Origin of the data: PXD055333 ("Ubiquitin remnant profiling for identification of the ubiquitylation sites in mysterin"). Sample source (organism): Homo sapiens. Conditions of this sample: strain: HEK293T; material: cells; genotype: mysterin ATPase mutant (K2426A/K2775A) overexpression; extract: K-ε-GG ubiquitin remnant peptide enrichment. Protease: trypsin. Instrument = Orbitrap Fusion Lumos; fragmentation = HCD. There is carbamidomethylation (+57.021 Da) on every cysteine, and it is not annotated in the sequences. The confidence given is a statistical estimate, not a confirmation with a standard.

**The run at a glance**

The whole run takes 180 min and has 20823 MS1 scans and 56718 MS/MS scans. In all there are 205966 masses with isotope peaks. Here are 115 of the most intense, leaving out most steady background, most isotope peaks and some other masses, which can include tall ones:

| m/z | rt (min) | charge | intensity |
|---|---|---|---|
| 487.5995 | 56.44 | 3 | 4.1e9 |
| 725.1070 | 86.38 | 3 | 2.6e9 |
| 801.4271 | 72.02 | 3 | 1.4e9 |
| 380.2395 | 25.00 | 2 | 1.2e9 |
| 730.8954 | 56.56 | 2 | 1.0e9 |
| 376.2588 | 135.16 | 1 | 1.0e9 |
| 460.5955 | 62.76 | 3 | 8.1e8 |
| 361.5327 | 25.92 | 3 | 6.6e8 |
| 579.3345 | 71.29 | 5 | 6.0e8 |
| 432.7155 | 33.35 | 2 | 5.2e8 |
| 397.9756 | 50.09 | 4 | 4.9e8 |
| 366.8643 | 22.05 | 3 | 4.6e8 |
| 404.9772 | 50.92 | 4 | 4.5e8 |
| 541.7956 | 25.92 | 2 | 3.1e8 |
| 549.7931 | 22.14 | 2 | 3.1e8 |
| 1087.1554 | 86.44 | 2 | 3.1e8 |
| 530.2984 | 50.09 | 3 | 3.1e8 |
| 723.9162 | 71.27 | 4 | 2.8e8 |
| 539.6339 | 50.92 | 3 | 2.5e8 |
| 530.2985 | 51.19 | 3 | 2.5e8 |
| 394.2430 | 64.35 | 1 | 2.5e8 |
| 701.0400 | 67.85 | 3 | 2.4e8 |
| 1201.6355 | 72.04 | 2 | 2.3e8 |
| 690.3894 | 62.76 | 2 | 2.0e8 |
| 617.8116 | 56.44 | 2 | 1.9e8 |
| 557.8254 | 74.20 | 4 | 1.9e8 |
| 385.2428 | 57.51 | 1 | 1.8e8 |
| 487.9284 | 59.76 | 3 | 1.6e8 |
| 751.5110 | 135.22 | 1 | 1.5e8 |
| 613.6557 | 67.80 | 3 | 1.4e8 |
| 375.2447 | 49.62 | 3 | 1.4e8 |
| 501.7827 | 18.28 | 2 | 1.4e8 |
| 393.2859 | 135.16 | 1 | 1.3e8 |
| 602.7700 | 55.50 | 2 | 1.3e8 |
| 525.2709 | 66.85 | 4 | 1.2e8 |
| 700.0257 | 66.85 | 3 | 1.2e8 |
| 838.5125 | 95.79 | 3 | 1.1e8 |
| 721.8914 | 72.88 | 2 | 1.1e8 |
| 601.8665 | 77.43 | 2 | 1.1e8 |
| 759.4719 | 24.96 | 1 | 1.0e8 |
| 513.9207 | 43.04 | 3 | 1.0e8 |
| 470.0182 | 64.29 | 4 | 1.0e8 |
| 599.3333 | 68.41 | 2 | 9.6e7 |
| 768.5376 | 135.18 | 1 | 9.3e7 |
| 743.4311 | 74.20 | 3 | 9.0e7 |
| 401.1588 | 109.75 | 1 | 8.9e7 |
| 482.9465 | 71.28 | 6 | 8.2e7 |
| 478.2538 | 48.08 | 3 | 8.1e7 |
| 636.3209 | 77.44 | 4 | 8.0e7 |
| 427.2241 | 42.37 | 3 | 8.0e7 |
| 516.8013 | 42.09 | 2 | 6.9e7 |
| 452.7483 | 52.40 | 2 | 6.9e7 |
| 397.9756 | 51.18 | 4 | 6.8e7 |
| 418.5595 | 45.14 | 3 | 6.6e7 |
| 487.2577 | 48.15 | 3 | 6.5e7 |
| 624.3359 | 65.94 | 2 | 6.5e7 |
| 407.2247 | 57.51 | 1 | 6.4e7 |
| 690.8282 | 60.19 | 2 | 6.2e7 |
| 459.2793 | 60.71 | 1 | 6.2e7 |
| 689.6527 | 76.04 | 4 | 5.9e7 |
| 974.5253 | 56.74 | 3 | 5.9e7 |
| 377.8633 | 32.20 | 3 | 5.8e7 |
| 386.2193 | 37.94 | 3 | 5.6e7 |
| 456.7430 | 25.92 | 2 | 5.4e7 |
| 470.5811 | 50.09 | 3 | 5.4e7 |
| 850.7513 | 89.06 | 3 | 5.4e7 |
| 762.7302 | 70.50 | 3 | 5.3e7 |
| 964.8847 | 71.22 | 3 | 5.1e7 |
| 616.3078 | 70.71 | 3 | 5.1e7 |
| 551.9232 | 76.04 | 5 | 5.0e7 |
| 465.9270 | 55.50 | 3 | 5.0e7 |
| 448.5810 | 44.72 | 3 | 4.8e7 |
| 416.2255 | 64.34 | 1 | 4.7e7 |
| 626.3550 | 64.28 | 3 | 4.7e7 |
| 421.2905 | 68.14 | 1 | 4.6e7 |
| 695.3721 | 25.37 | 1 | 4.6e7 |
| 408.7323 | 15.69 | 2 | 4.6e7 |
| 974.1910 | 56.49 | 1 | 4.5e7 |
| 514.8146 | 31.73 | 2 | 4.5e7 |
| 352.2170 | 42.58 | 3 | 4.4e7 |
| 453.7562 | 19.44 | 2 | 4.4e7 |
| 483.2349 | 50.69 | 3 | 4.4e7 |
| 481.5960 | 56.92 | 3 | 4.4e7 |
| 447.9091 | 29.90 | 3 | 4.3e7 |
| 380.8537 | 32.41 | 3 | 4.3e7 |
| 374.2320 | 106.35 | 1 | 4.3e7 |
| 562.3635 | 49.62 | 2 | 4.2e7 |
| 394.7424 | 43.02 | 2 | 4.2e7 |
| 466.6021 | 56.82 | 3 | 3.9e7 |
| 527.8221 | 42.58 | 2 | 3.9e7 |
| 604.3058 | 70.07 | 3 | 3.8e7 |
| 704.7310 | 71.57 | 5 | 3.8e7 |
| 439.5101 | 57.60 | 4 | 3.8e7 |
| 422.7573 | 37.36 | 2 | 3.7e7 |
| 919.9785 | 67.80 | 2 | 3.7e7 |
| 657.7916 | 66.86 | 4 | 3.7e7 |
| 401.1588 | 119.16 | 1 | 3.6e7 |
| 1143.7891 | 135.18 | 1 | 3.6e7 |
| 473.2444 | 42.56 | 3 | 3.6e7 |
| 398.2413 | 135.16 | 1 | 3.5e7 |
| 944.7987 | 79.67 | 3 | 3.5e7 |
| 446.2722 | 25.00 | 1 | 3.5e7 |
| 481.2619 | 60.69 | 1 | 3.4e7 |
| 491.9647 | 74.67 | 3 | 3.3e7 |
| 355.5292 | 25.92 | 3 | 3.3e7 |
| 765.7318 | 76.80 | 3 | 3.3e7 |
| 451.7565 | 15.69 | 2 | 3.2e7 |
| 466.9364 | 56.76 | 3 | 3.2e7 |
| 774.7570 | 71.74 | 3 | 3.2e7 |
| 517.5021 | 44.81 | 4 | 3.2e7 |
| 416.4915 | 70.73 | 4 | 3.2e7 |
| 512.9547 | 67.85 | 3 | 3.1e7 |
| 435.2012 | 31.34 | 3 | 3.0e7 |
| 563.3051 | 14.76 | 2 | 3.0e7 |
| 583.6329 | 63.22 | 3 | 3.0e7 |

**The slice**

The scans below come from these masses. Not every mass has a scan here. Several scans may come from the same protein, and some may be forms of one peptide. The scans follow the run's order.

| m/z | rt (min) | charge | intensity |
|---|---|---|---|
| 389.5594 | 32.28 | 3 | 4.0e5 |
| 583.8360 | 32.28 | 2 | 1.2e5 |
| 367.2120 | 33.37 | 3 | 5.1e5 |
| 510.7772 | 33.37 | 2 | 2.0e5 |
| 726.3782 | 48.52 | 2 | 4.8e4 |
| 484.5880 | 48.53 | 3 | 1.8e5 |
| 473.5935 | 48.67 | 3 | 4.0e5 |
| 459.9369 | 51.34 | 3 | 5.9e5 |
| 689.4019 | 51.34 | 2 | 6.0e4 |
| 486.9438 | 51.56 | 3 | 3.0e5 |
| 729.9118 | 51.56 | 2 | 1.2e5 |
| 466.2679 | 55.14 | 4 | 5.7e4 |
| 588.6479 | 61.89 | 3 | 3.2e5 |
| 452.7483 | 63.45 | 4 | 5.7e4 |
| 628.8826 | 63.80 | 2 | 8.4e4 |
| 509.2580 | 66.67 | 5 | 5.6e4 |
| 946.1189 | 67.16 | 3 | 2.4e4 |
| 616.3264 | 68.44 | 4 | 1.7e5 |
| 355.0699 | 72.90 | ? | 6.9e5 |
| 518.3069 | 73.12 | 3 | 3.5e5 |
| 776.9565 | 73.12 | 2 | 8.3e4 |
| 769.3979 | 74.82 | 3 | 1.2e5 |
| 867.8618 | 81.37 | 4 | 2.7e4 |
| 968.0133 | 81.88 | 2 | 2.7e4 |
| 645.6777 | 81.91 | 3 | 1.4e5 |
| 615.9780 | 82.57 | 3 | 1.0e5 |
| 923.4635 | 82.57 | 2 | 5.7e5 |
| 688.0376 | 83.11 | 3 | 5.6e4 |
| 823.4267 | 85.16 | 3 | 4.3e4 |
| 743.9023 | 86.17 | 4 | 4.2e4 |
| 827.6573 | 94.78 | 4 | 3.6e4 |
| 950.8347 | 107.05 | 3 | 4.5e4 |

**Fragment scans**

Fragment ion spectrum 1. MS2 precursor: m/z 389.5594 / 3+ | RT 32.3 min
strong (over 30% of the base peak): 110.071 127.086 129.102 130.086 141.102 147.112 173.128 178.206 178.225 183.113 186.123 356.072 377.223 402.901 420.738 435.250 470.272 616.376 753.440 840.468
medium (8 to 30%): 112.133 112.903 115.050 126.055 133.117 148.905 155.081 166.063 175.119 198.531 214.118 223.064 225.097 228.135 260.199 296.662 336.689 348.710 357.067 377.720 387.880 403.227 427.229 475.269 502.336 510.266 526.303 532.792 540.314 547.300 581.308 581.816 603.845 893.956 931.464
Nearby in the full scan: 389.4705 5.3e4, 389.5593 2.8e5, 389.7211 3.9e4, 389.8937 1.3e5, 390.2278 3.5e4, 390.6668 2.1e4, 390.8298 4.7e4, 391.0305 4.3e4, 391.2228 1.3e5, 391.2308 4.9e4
Fragment assignments: [(147.112, "y1 +K"), (260.199, "y2 +L"), (502.336, "y3 +K(+114.04)"), (616.376, "y4 +N"), (753.440, "y5 +H"), (377.223, "y5++"), (840.468, "y6 +S"), (420.738, "y6++"), (470.272, "y7++ +V"), (228.135, "b2 +LN"), (129.102, "y1-H2O"), (130.086, "y1-NH3"), (110.071, "immonium H")]
Ranked matches: {"LNVSHNK(+114.04)LK": 0.99}
Source protein: Leucine-rich repeat-containing protein 40 (LRRC40, Q9H9A6)

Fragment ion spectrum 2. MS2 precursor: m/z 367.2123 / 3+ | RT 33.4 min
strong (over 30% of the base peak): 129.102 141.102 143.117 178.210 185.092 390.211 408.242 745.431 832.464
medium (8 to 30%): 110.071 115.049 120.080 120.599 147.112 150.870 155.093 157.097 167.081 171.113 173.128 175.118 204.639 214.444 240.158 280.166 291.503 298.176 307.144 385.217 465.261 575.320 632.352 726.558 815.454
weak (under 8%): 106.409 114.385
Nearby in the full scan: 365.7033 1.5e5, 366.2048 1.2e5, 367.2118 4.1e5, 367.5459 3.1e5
Fragment assignments: [(175.118, "y1 +R"), (390.211, "y3 +SQ"), (632.352, "y4 +K(+114.04)"), (745.431, "y5 +L"), (832.464, "y6 +S"), (465.261, "y7++ +P"), (171.113, "b2 +VA"), (143.117, "a2"), (157.097, "PS-CO internal"), (167.081, "PS-H2O internal"), (185.092, "PS internal"), (280.166, "PSL-H2O internal"), (298.176, "PSL internal")]
Ranked matches: {"VAPSLK(+114.04)SQR": 0.99}
Source protein: Protein ERGIC-53 (LMAN1, P49257)

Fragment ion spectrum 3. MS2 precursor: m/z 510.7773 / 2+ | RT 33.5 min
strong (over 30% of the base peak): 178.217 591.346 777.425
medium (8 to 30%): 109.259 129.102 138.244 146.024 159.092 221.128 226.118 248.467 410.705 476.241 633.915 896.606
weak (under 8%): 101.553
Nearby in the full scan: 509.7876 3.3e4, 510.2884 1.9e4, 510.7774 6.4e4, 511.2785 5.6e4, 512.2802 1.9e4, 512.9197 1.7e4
Fragment assignments: [(591.346, "y4"), (777.425, "y5 +W"), (129.102, "y1-H2O"), (226.118, "b3-H2O"), (159.092, "immonium W")]
Ranked matches: {"GSVWTK(+114.04)TK": 0.85}
Source protein: Protein ERGIC-53 (LMAN1, P49257)

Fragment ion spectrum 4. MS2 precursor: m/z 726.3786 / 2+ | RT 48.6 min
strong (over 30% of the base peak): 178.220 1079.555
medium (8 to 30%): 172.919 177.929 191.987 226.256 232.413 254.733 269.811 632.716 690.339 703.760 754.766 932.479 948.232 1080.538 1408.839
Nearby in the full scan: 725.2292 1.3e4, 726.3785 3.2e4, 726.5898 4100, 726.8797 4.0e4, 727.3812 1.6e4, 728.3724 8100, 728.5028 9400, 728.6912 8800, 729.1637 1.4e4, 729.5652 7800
Fragment assignments: [(690.339, "y6"), (932.479, "y7 +K(+114.04)"), (1079.555, "y8 +F")]
Ranked matches: {"VSSVFK(+114.04)DEATVR": 0.90}
Source protein: Ran GTPase-activating protein 1 (RANGAP1, P46060)

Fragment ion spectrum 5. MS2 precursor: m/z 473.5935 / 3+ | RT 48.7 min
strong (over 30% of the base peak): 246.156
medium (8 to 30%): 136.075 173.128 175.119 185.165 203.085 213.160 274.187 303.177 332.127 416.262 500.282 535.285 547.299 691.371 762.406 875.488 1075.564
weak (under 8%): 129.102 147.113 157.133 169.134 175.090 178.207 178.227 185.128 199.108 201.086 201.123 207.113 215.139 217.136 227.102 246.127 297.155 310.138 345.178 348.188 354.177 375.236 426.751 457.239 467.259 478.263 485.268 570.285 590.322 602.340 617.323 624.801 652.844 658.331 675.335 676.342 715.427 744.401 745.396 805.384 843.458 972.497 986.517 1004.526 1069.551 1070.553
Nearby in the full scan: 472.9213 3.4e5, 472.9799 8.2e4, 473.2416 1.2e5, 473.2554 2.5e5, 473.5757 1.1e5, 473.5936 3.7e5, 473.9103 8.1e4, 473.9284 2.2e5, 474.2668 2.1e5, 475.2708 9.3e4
Fragment assignments: [(147.113, "y1 +K"), (348.188, "y3 +NS"), (590.322, "y4 +K(+114.04)"), (691.371, "y5 +T"), (762.406, "y6 +A"), (875.488, "y7 +L"), (1004.526, "y8 +E"), (1075.564, "y9 +A"), (213.160, "b2 +VI"), (129.102, "y1-H2O"), (744.401, "y6-H2O"), (745.396, "y6-NH3"), (986.517, "y8-H2O"), (185.165, "a2"), (332.127, "MAE internal")]
Ranked matches: {"VIMAELATK(+114.04)NSK": 0.98}
Source protein: Nicotinamide/nicotinic acid mononucleotide adenylyltransferase 1 (NMNAT1, Q9HAN9)

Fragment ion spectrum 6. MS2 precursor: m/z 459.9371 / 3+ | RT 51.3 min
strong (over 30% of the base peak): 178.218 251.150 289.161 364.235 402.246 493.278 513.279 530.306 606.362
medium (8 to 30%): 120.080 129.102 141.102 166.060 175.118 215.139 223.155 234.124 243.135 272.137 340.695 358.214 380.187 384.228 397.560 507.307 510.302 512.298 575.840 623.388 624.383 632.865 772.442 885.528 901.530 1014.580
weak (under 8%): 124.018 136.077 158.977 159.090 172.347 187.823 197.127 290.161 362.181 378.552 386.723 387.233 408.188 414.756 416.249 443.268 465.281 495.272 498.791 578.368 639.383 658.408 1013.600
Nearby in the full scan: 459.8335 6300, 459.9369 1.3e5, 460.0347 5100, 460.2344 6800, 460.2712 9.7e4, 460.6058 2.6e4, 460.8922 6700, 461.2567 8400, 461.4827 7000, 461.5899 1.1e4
Fragment assignments: [(175.118, "y1 +R"), (289.161, "y2 +N"), (402.246, "y3 +L"), (530.306, "y4 +Q"), (772.442, "y5 +K(+114.04)"), (386.723, "y5++"), (885.528, "y6 +I"), (443.268, "y6++"), (1014.580, "y7 +E"), (632.865, "y9++ +HL"), (251.150, "b2 +IH"), (364.235, "b3 +L"), (493.278, "b4 +E"), (606.362, "b5 +I"), (272.137, "y2-NH3"), (512.298, "y4-H2O"), (513.279, "y4-NH3"), (498.791, "y7-H2O++"), (223.155, "a2"), (465.281, "a4"), (578.368, "a5"), (215.139, "LE-CO internal"), (243.135, "LE internal")]
Ranked matches: {"IHLEIK(+114.04)QLNR": 0.99}
Source protein: Protein ERGIC-53 (LMAN1, P49257)

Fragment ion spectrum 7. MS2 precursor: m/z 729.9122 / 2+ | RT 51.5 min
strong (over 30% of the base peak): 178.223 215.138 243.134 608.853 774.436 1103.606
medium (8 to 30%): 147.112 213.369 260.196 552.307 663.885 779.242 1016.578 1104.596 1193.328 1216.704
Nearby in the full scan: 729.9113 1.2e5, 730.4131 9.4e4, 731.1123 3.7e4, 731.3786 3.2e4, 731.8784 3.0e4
Fragment assignments: [(147.112, "y1 +K"), (260.196, "y2 +L"), (774.436, "y7"), (1016.578, "y8 +K(+114.04)"), (1103.606, "y9 +S"), (552.307, "y9++"), (1216.704, "y10 +I"), (608.853, "y10++"), (243.134, "b2 +EI"), (215.138, "a2")]
Ranked matches: {"EIISK(+114.04)GTQEVLK": 0.99}
Source protein: Leucine-rich repeat-containing protein 40 (LRRC40, Q9H9A6)

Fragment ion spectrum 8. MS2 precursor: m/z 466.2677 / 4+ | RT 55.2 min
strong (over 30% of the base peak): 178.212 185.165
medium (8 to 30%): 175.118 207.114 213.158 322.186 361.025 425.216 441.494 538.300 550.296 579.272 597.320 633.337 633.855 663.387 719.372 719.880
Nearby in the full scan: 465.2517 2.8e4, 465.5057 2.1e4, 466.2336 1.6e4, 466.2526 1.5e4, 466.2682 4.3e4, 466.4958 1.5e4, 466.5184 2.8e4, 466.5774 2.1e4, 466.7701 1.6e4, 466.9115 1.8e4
Fragment assignments: [(175.118, "y1 +R"), (663.387, "y4 +FVK(+114.04)"), (719.372, "y13++"), (213.158, "b2 +LV"), (185.165, "a2"), (719.880, "y13++ 13C")]
Ranked matches: {"LVLVGDGGTGKTTFVK(+114.04)R": 0.75, "LVLVGDGGTGK(+114.04)TTFVKR": 0.10}
Too few site-determining ions to place the modification firmly.
Source protein: GTP-binding nuclear protein Ran (RAN, P62826)

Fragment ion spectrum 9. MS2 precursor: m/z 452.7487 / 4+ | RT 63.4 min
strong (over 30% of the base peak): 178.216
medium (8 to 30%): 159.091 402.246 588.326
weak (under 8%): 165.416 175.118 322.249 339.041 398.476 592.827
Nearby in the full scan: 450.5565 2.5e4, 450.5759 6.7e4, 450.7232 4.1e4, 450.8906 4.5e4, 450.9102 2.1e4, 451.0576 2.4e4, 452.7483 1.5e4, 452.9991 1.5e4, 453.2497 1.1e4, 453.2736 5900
Fragment assignments: [(175.118, "y1 +R"), (402.246, "y4 +GVA"), (588.326, "y5 +W"), (159.091, "immonium W")]
Ranked matches: {"HHSK(+114.04)LLVSGFWGVAR": 0.60}
Source protein: 7-dehydrocholesterol reductase (DHCR7, Q9UBM7), if the peptide is right

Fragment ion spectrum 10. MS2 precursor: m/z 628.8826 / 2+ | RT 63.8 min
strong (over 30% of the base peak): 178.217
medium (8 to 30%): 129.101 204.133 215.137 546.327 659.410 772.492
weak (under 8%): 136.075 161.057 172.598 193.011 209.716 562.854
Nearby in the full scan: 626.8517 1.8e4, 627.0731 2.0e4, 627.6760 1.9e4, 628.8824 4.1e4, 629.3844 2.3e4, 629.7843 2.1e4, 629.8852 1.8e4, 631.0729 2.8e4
Fragment assignments: [(204.133, "y2 +GK"), (546.327, "y5 +QTI"), (659.410, "y6 +L"), (772.492, "y7 +L"), (129.101, "y1-H2O"), (215.137, "a2")]
Ranked matches: {"ELK(+114.04)LLQTIGK": 0.90}
Source protein: Tyrosine-protein kinase CSK (CSK, P41240)

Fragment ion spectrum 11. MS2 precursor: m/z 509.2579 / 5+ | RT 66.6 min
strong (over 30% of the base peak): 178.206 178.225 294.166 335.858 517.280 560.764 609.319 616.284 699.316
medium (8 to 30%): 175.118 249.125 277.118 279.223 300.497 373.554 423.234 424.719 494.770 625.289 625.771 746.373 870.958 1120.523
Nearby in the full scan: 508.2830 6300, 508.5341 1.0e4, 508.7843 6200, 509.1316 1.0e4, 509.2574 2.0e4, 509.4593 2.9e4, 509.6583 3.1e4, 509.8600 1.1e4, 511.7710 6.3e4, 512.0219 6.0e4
Fragment assignments: [(175.118, "y1 +R"), (423.234, "y3 +TF"), (609.319, "y4 +W"), (746.373, "y5 +H"), (1120.523, "y9"), (560.764, "y9++"), (625.289, "y10++ +E"), (294.166, "b2 +RH"), (517.280, "b8++"), (616.284, "y10-H2O++"), (249.125, "TF internal"), (277.118, "FE internal")]
Ranked matches: {"RHPDK(+114.04)TALIFEGTDTHWTFR": 0.90}
Source protein: Long-chain fatty acid transport protein 4 (SLC27A4, Q6P1M0)

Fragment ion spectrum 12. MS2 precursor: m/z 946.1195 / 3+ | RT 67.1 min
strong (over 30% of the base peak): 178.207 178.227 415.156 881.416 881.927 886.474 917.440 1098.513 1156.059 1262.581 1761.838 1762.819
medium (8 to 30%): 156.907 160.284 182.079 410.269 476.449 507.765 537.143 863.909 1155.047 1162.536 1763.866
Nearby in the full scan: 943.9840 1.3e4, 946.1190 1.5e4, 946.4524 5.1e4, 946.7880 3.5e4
Fragment assignments: [(886.474, "y7"), (1262.581, "y10 +TCD"), (1761.838, "y15"), (881.416, "y15++"), (1098.513, "y19++"), (1155.047, "y20++ +L"), (415.156, "b4")]
Ranked matches: {"DNQGILYEAAPTSTLTCDSGPQK(+114.04)QK": 0.60, "DNQGILYEAAPTSTLTCDSGPQKQK(+114.04)": 0.30}
Too few site-determining ions to place the modification firmly.
Source protein: Serine/threonine-protein kinase VRK3 (VRK3, Q8IV63)

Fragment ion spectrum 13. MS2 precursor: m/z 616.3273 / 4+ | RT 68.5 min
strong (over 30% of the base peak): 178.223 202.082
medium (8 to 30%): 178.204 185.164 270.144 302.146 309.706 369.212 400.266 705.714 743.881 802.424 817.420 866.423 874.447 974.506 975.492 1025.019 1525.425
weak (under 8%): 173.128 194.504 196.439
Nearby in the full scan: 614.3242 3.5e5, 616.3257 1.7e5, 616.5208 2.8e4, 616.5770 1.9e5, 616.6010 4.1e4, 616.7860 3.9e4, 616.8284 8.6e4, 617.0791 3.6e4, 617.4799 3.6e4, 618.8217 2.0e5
Fragment assignments: [(400.266, "y3 +PKR"), (802.424, "y6 +CEI"), (743.881, "y11++"), (817.420, "y12++ +F"), (874.447, "y13++ +N"), (974.506, "y15++ +SI"), (1025.019, "y16++ +T"), (202.082, "b2 +SN")]
Ranked matches: {"SNIVTSINFSK(+114.04)NQLCEIPKR": 0.90}
Source protein: Leucine-rich repeat-containing protein 40 (LRRC40, Q9H9A6)

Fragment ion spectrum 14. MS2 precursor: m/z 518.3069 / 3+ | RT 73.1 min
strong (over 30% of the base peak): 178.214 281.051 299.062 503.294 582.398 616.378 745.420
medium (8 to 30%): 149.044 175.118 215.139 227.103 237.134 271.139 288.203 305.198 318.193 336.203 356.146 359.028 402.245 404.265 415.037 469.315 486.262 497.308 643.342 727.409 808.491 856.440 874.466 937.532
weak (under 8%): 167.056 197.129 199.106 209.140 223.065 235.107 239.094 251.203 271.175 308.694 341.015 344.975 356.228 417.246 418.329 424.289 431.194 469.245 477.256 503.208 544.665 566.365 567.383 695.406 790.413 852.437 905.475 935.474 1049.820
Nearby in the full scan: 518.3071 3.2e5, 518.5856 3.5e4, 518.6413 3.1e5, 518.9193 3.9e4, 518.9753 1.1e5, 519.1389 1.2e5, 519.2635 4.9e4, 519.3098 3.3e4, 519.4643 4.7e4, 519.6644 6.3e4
Fragment assignments: [(175.118, "y1 +R"), (288.203, "y2 +L"), (402.245, "y3 +N"), (503.294, "y4 +T"), (616.378, "y5 +I"), (308.694, "y5++"), (745.420, "y6 +E"), (874.466, "y7 +E"), (486.262, "y8++ +P"), (356.228, "b2 +LK(+114.04)"), (469.315, "b3 +I"), (582.398, "b4 +L"), (808.491, "b6 +PE"), (937.532, "b7 +E"), (271.175, "y2-NH3"), (727.409, "y6-H2O"), (856.440, "y7-H2O"), (477.256, "y8-H2O++"), (197.129, "IT-H2O internal"), (199.106, "PE-CO internal"), (215.139, "IT internal"), (227.103, "PE internal"), (356.146, "PEE internal"), (566.365, "K(+114.04)ILP internal")]
Ranked matches: {"LK(+114.04)ILPEEITNLR": 0.99}
Source protein: Leucine-rich repeat-containing protein 40 (LRRC40, Q9H9A6)

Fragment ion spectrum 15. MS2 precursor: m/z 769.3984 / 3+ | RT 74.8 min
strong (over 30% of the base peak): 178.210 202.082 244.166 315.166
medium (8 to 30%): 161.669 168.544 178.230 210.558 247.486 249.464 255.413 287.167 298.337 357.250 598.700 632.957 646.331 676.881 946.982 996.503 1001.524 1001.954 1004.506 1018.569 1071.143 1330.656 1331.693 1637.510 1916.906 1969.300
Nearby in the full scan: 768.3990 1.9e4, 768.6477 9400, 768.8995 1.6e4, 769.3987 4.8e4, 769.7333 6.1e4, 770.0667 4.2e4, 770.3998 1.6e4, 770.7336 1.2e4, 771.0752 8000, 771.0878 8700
Against scan 13, the neutral mass is about 156.11 Da lighter. The peaks in common include scan 13's b2. Shifted by that mass, divided by the ion's charge: that scan's y3 to 244.166 (y2 here), y6 to 646.331 (y5 here), y16++ to 946.982 (y15++ here).
Fragment assignments: [(244.166, "y2 +PK"), (357.250, "y3 +I"), (646.331, "y5 +CE"), (946.982, "y15++"), (996.503, "y16++ +V"), (202.082, "b2 +SN"), (315.166, "b3 +I"), (287.167, "a3")]
Ranked matches: {"SNIVTSINFSK(+114.04)NQLCEIPK": 0.90}
Source protein: Leucine-rich repeat-containing protein 40 (LRRC40, Q9H9A6)

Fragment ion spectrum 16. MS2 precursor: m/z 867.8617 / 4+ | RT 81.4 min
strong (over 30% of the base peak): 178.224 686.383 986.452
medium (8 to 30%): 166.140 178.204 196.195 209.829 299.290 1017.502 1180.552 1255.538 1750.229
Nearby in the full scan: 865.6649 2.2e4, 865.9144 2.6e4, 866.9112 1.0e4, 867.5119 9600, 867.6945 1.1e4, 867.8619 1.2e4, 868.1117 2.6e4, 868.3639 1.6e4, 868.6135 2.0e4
Fragment assignments: [(686.383, "y5"), (1017.502, "y8 +AEM"), (1180.552, "y9 +Y")]
Ranked matches: {"GCQDFGWDPCFQPDGYEQTYAEMPK(+114.04)AEK": 0.55, "GCQDFGWDPCFQPDGYEQTYAEMPKAEK(+114.04)": 0.05}
Too few site-determining ions to place the modification firmly.
Source protein: Inosine triphosphate pyrophosphatase (ITPA, Q9BY32), if the peptide is right

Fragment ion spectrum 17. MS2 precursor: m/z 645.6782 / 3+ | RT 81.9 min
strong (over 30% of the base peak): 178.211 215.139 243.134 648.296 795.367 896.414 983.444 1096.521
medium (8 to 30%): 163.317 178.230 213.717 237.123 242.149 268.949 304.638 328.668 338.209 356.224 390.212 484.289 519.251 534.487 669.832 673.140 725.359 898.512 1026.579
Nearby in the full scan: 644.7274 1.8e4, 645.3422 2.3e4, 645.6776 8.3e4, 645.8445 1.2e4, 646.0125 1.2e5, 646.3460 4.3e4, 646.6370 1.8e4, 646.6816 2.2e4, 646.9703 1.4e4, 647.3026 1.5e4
Fragment assignments: [(390.212, "y3 +TNR"), (519.251, "y4 +E"), (648.296, "y5 +E"), (795.367, "y6 +F"), (896.414, "y7 +T"), (983.444, "y8 +S"), (1096.521, "y9 +L"), (669.832, "y10++ +K(+114.04)"), (243.134, "b2 +EL"), (356.224, "b3 +L"), (725.359, "y11-NH3++"), (338.209, "b3-H2O"), (215.139, "a2"), (242.149, "LQ internal"), (484.289, "LQK(+114.04) internal")]
Ranked matches: {"ELLLQK(+114.04)LSTFEETNR": 0.99}
Source protein: Outer dense fiber protein 2 (ODF2, Q5BJF6)

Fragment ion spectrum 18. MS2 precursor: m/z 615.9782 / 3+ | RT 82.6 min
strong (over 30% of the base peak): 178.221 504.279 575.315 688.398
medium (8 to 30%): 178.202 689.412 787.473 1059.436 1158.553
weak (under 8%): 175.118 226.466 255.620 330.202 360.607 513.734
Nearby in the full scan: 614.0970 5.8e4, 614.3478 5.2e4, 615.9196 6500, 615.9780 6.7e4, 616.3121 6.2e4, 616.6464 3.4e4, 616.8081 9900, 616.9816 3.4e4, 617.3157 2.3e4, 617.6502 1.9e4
Fragment assignments: [(175.118, "y1 +R"), (504.279, "y4 +SLE"), (575.315, "y5 +A"), (688.398, "y6 +L"), (787.473, "y7 +V")]
Ranked matches: {"GGSGSVLQDEEVLASLER": 0.90}
Source protein: Ubiquitin-associated protein 1 (UBAP1, Q9NZ09)

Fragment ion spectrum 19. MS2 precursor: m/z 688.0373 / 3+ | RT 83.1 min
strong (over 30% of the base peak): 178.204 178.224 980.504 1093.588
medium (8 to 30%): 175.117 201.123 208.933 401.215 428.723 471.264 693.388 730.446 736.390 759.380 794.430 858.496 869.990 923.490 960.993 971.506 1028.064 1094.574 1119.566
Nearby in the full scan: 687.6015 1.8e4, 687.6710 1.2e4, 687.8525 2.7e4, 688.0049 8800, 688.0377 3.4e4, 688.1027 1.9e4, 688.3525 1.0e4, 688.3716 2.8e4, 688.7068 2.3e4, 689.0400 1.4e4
Fragment assignments: [(175.117, "y1 +R"), (693.388, "y5"), (794.430, "y6 +T"), (923.490, "y7 +E"), (980.504, "y8 +G"), (1093.588, "y9 +L"), (401.215, "b3 +TGK(+114.04)"), (759.380, "b6 +PFN"), (428.723, "b7++ +P")]
Ranked matches: {"TGK(+114.04)PFNPLLGETYELIR": 0.99}
Source protein: Oxysterol-binding protein-related protein 2 (OSBPL2, Q9H1P3)

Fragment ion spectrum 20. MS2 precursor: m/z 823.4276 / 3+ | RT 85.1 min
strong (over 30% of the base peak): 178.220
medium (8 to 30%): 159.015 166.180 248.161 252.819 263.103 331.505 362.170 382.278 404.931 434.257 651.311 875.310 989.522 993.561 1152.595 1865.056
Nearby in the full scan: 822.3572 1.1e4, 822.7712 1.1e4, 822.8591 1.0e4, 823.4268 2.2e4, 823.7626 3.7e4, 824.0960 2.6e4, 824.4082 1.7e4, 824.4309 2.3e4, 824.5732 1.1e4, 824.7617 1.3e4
Fragment assignments: [(248.161, "y2 +TK"), (434.257, "y4 +SV"), (989.522, "y9"), (1152.595, "y10 +Y"), (263.103, "b2 +FD"), (362.170, "b3 +V")]
Ranked matches: {"FDVINLAAEK(+114.04)TYNNLDVSVTK": 0.90}
Source protein: 5'-AMP-activated protein kinase subunit gamma-1 (PRKAG1, P54619)

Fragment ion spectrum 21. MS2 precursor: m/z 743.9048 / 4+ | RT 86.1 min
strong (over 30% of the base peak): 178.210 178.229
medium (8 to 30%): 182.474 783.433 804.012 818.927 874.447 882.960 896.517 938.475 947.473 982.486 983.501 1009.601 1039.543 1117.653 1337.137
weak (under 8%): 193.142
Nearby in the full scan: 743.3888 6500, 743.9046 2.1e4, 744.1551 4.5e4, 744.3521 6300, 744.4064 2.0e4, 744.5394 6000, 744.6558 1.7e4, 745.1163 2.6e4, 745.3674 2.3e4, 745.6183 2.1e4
Fragment assignments: [(1117.653, "y10"), (818.927, "y15++"), (882.960, "y16++ +Q"), (982.486, "y18++ +AQ"), (783.433, "b7"), (896.517, "b8 +L"), (1009.601, "b9 +I"), (874.447, "y16-NH3++"), (938.475, "y17-NH3++")]
Ranked matches: {"LGPK(+114.04)SSVLIAQQTDTSDPEKVVSAFLK": 0.60}
Source protein: Ran GTPase-activating protein 1 (RANGAP1, P46060), if the peptide is right

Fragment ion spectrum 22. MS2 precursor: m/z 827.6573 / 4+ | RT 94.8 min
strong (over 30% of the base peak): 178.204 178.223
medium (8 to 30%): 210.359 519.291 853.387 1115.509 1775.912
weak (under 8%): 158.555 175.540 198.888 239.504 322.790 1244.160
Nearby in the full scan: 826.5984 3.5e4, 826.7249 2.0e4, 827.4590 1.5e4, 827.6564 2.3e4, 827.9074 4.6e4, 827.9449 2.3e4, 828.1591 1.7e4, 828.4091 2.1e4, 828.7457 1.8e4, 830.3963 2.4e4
Fragment assignments: [(519.291, "y4"), (853.387, "b7"), (1115.509, "b18++")]
Ranked matches: {"DRFDGYVFLDNK(+114.04)GQEYPAIVEFAPFQK": 0.60}
Source protein: Regulator of nonsense transcripts 3B (UPF3B, Q9BZI7), if the peptide is right

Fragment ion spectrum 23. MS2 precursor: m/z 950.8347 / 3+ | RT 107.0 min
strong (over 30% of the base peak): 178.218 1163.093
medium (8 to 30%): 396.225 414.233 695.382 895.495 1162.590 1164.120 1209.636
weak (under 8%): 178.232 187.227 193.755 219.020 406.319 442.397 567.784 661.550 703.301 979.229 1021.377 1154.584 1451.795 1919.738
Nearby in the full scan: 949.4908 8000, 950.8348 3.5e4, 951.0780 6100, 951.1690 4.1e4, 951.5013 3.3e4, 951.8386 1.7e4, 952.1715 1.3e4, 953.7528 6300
Fragment assignments: [(695.382, "y6"), (895.495, "y8 +VT"), (1209.636, "y11 +SNI"), (1451.795, "y12 +K(+114.04)"), (1162.590, "y20++"), (414.233, "b4"), (396.225, "b4-H2O"), (1163.093, "y20++ 13C")]
Ranked matches: {"QATLIPDEVFDAVK(+114.04)SNIVTSINFSK": 0.90}
Source protein: Leucine-rich repeat-containing protein 40 (LRRC40, Q9H9A6)

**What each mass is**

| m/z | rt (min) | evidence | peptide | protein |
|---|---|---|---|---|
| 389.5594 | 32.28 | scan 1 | LNVSHNK(+114.04)LK | LRRC40 |
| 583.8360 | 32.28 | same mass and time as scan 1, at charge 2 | LNVSHNK(+114.04)LK | LRRC40 |
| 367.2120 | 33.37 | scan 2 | VAPSLK(+114.04)SQR | LMAN1 |
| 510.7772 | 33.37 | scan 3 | GSVWTK(+114.04)TK | LMAN1 |
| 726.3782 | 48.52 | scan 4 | VSSVFK(+114.04)DEATVR | RANGAP1 |
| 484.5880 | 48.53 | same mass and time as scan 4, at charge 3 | VSSVFK(+114.04)DEATVR | RANGAP1 |
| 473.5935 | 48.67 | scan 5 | VIMAELATK(+114.04)NSK | NMNAT1 |
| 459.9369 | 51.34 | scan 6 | IHLEIK(+114.04)QLNR | LMAN1 |
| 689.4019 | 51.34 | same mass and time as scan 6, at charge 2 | IHLEIK(+114.04)QLNR | LMAN1 |
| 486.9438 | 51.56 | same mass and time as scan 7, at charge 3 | EIISK(+114.04)GTQEVLK | LRRC40 |
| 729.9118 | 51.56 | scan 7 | EIISK(+114.04)GTQEVLK | LRRC40 |
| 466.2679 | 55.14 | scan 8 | LVLVGDGGTGKTTFVK(+114.04)R (site uncertain) | RAN |
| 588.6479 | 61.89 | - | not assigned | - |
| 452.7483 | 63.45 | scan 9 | HHSK(+114.04)LLVSGFWGVAR (uncertain) | DHCR7, if the peptide is right |
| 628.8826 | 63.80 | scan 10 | ELK(+114.04)LLQTIGK | CSK |
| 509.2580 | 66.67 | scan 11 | RHPDK(+114.04)TALIFEGTDTHWTFR | SLC27A4 |
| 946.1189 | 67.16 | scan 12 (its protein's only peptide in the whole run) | DNQGILYEAAPTSTLTCDSGPQK(+114.04)QK (site uncertain) | VRK3 (rests on one peptide) |
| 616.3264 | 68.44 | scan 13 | SNIVTSINFSK(+114.04)NQLCEIPKR | LRRC40 |
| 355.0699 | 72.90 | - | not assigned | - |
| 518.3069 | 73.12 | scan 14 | LK(+114.04)ILPEEITNLR | LRRC40 |
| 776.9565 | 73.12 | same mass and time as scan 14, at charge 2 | LK(+114.04)ILPEEITNLR | LRRC40 |
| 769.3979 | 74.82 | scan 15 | SNIVTSINFSK(+114.04)NQLCEIPK | LRRC40 |
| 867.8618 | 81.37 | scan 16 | GCQDFGWDPCFQPDGYEQTYAEMPK(+114.04)AEK (uncertain) | ITPA, if the peptide is right |
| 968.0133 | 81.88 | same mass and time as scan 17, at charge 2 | ELLLQK(+114.04)LSTFEETNR | ODF2 |
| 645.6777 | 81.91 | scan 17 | ELLLQK(+114.04)LSTFEETNR | ODF2 |
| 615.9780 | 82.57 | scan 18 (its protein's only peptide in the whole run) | GGSGSVLQDEEVLASLER | UBAP1 (rests on one peptide) |
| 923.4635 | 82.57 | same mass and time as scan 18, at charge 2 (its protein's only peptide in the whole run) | GGSGSVLQDEEVLASLER | UBAP1 (rests on one peptide) |
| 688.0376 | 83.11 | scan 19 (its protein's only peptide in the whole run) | TGK(+114.04)PFNPLLGETYELIR | OSBPL2 (rests on one peptide) |
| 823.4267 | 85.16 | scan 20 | FDVINLAAEK(+114.04)TYNNLDVSVTK | PRKAG1 |
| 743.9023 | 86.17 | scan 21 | LGPK(+114.04)SSVLIAQQTDTSDPEKVVSAFLK (uncertain) | RANGAP1, if the peptide is right |
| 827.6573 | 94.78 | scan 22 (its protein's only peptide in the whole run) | DRFDGYVFLDNK(+114.04)GQEYPAIVEFAPFQK (uncertain) | UPF3B, if the peptide is right (rests on one peptide) |
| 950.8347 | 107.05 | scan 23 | QATLIPDEVFDAVK(+114.04)SNIVTSINFSK | LRRC40 |

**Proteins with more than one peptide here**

- Scans 1, 7, 13, 14, 15 and 23: 6 peptides of Leucine-rich repeat-containing protein 40 (LRRC40, Q9H9A6). These scans cover residues 133-151, 352-363 and 410-443 of its 602 residues.
- Scans 2, 3 and 6: 3 peptides of Protein ERGIC-53 (LMAN1, P49257). These scans cover residues 82-98 and 341-350 of its 510 residues.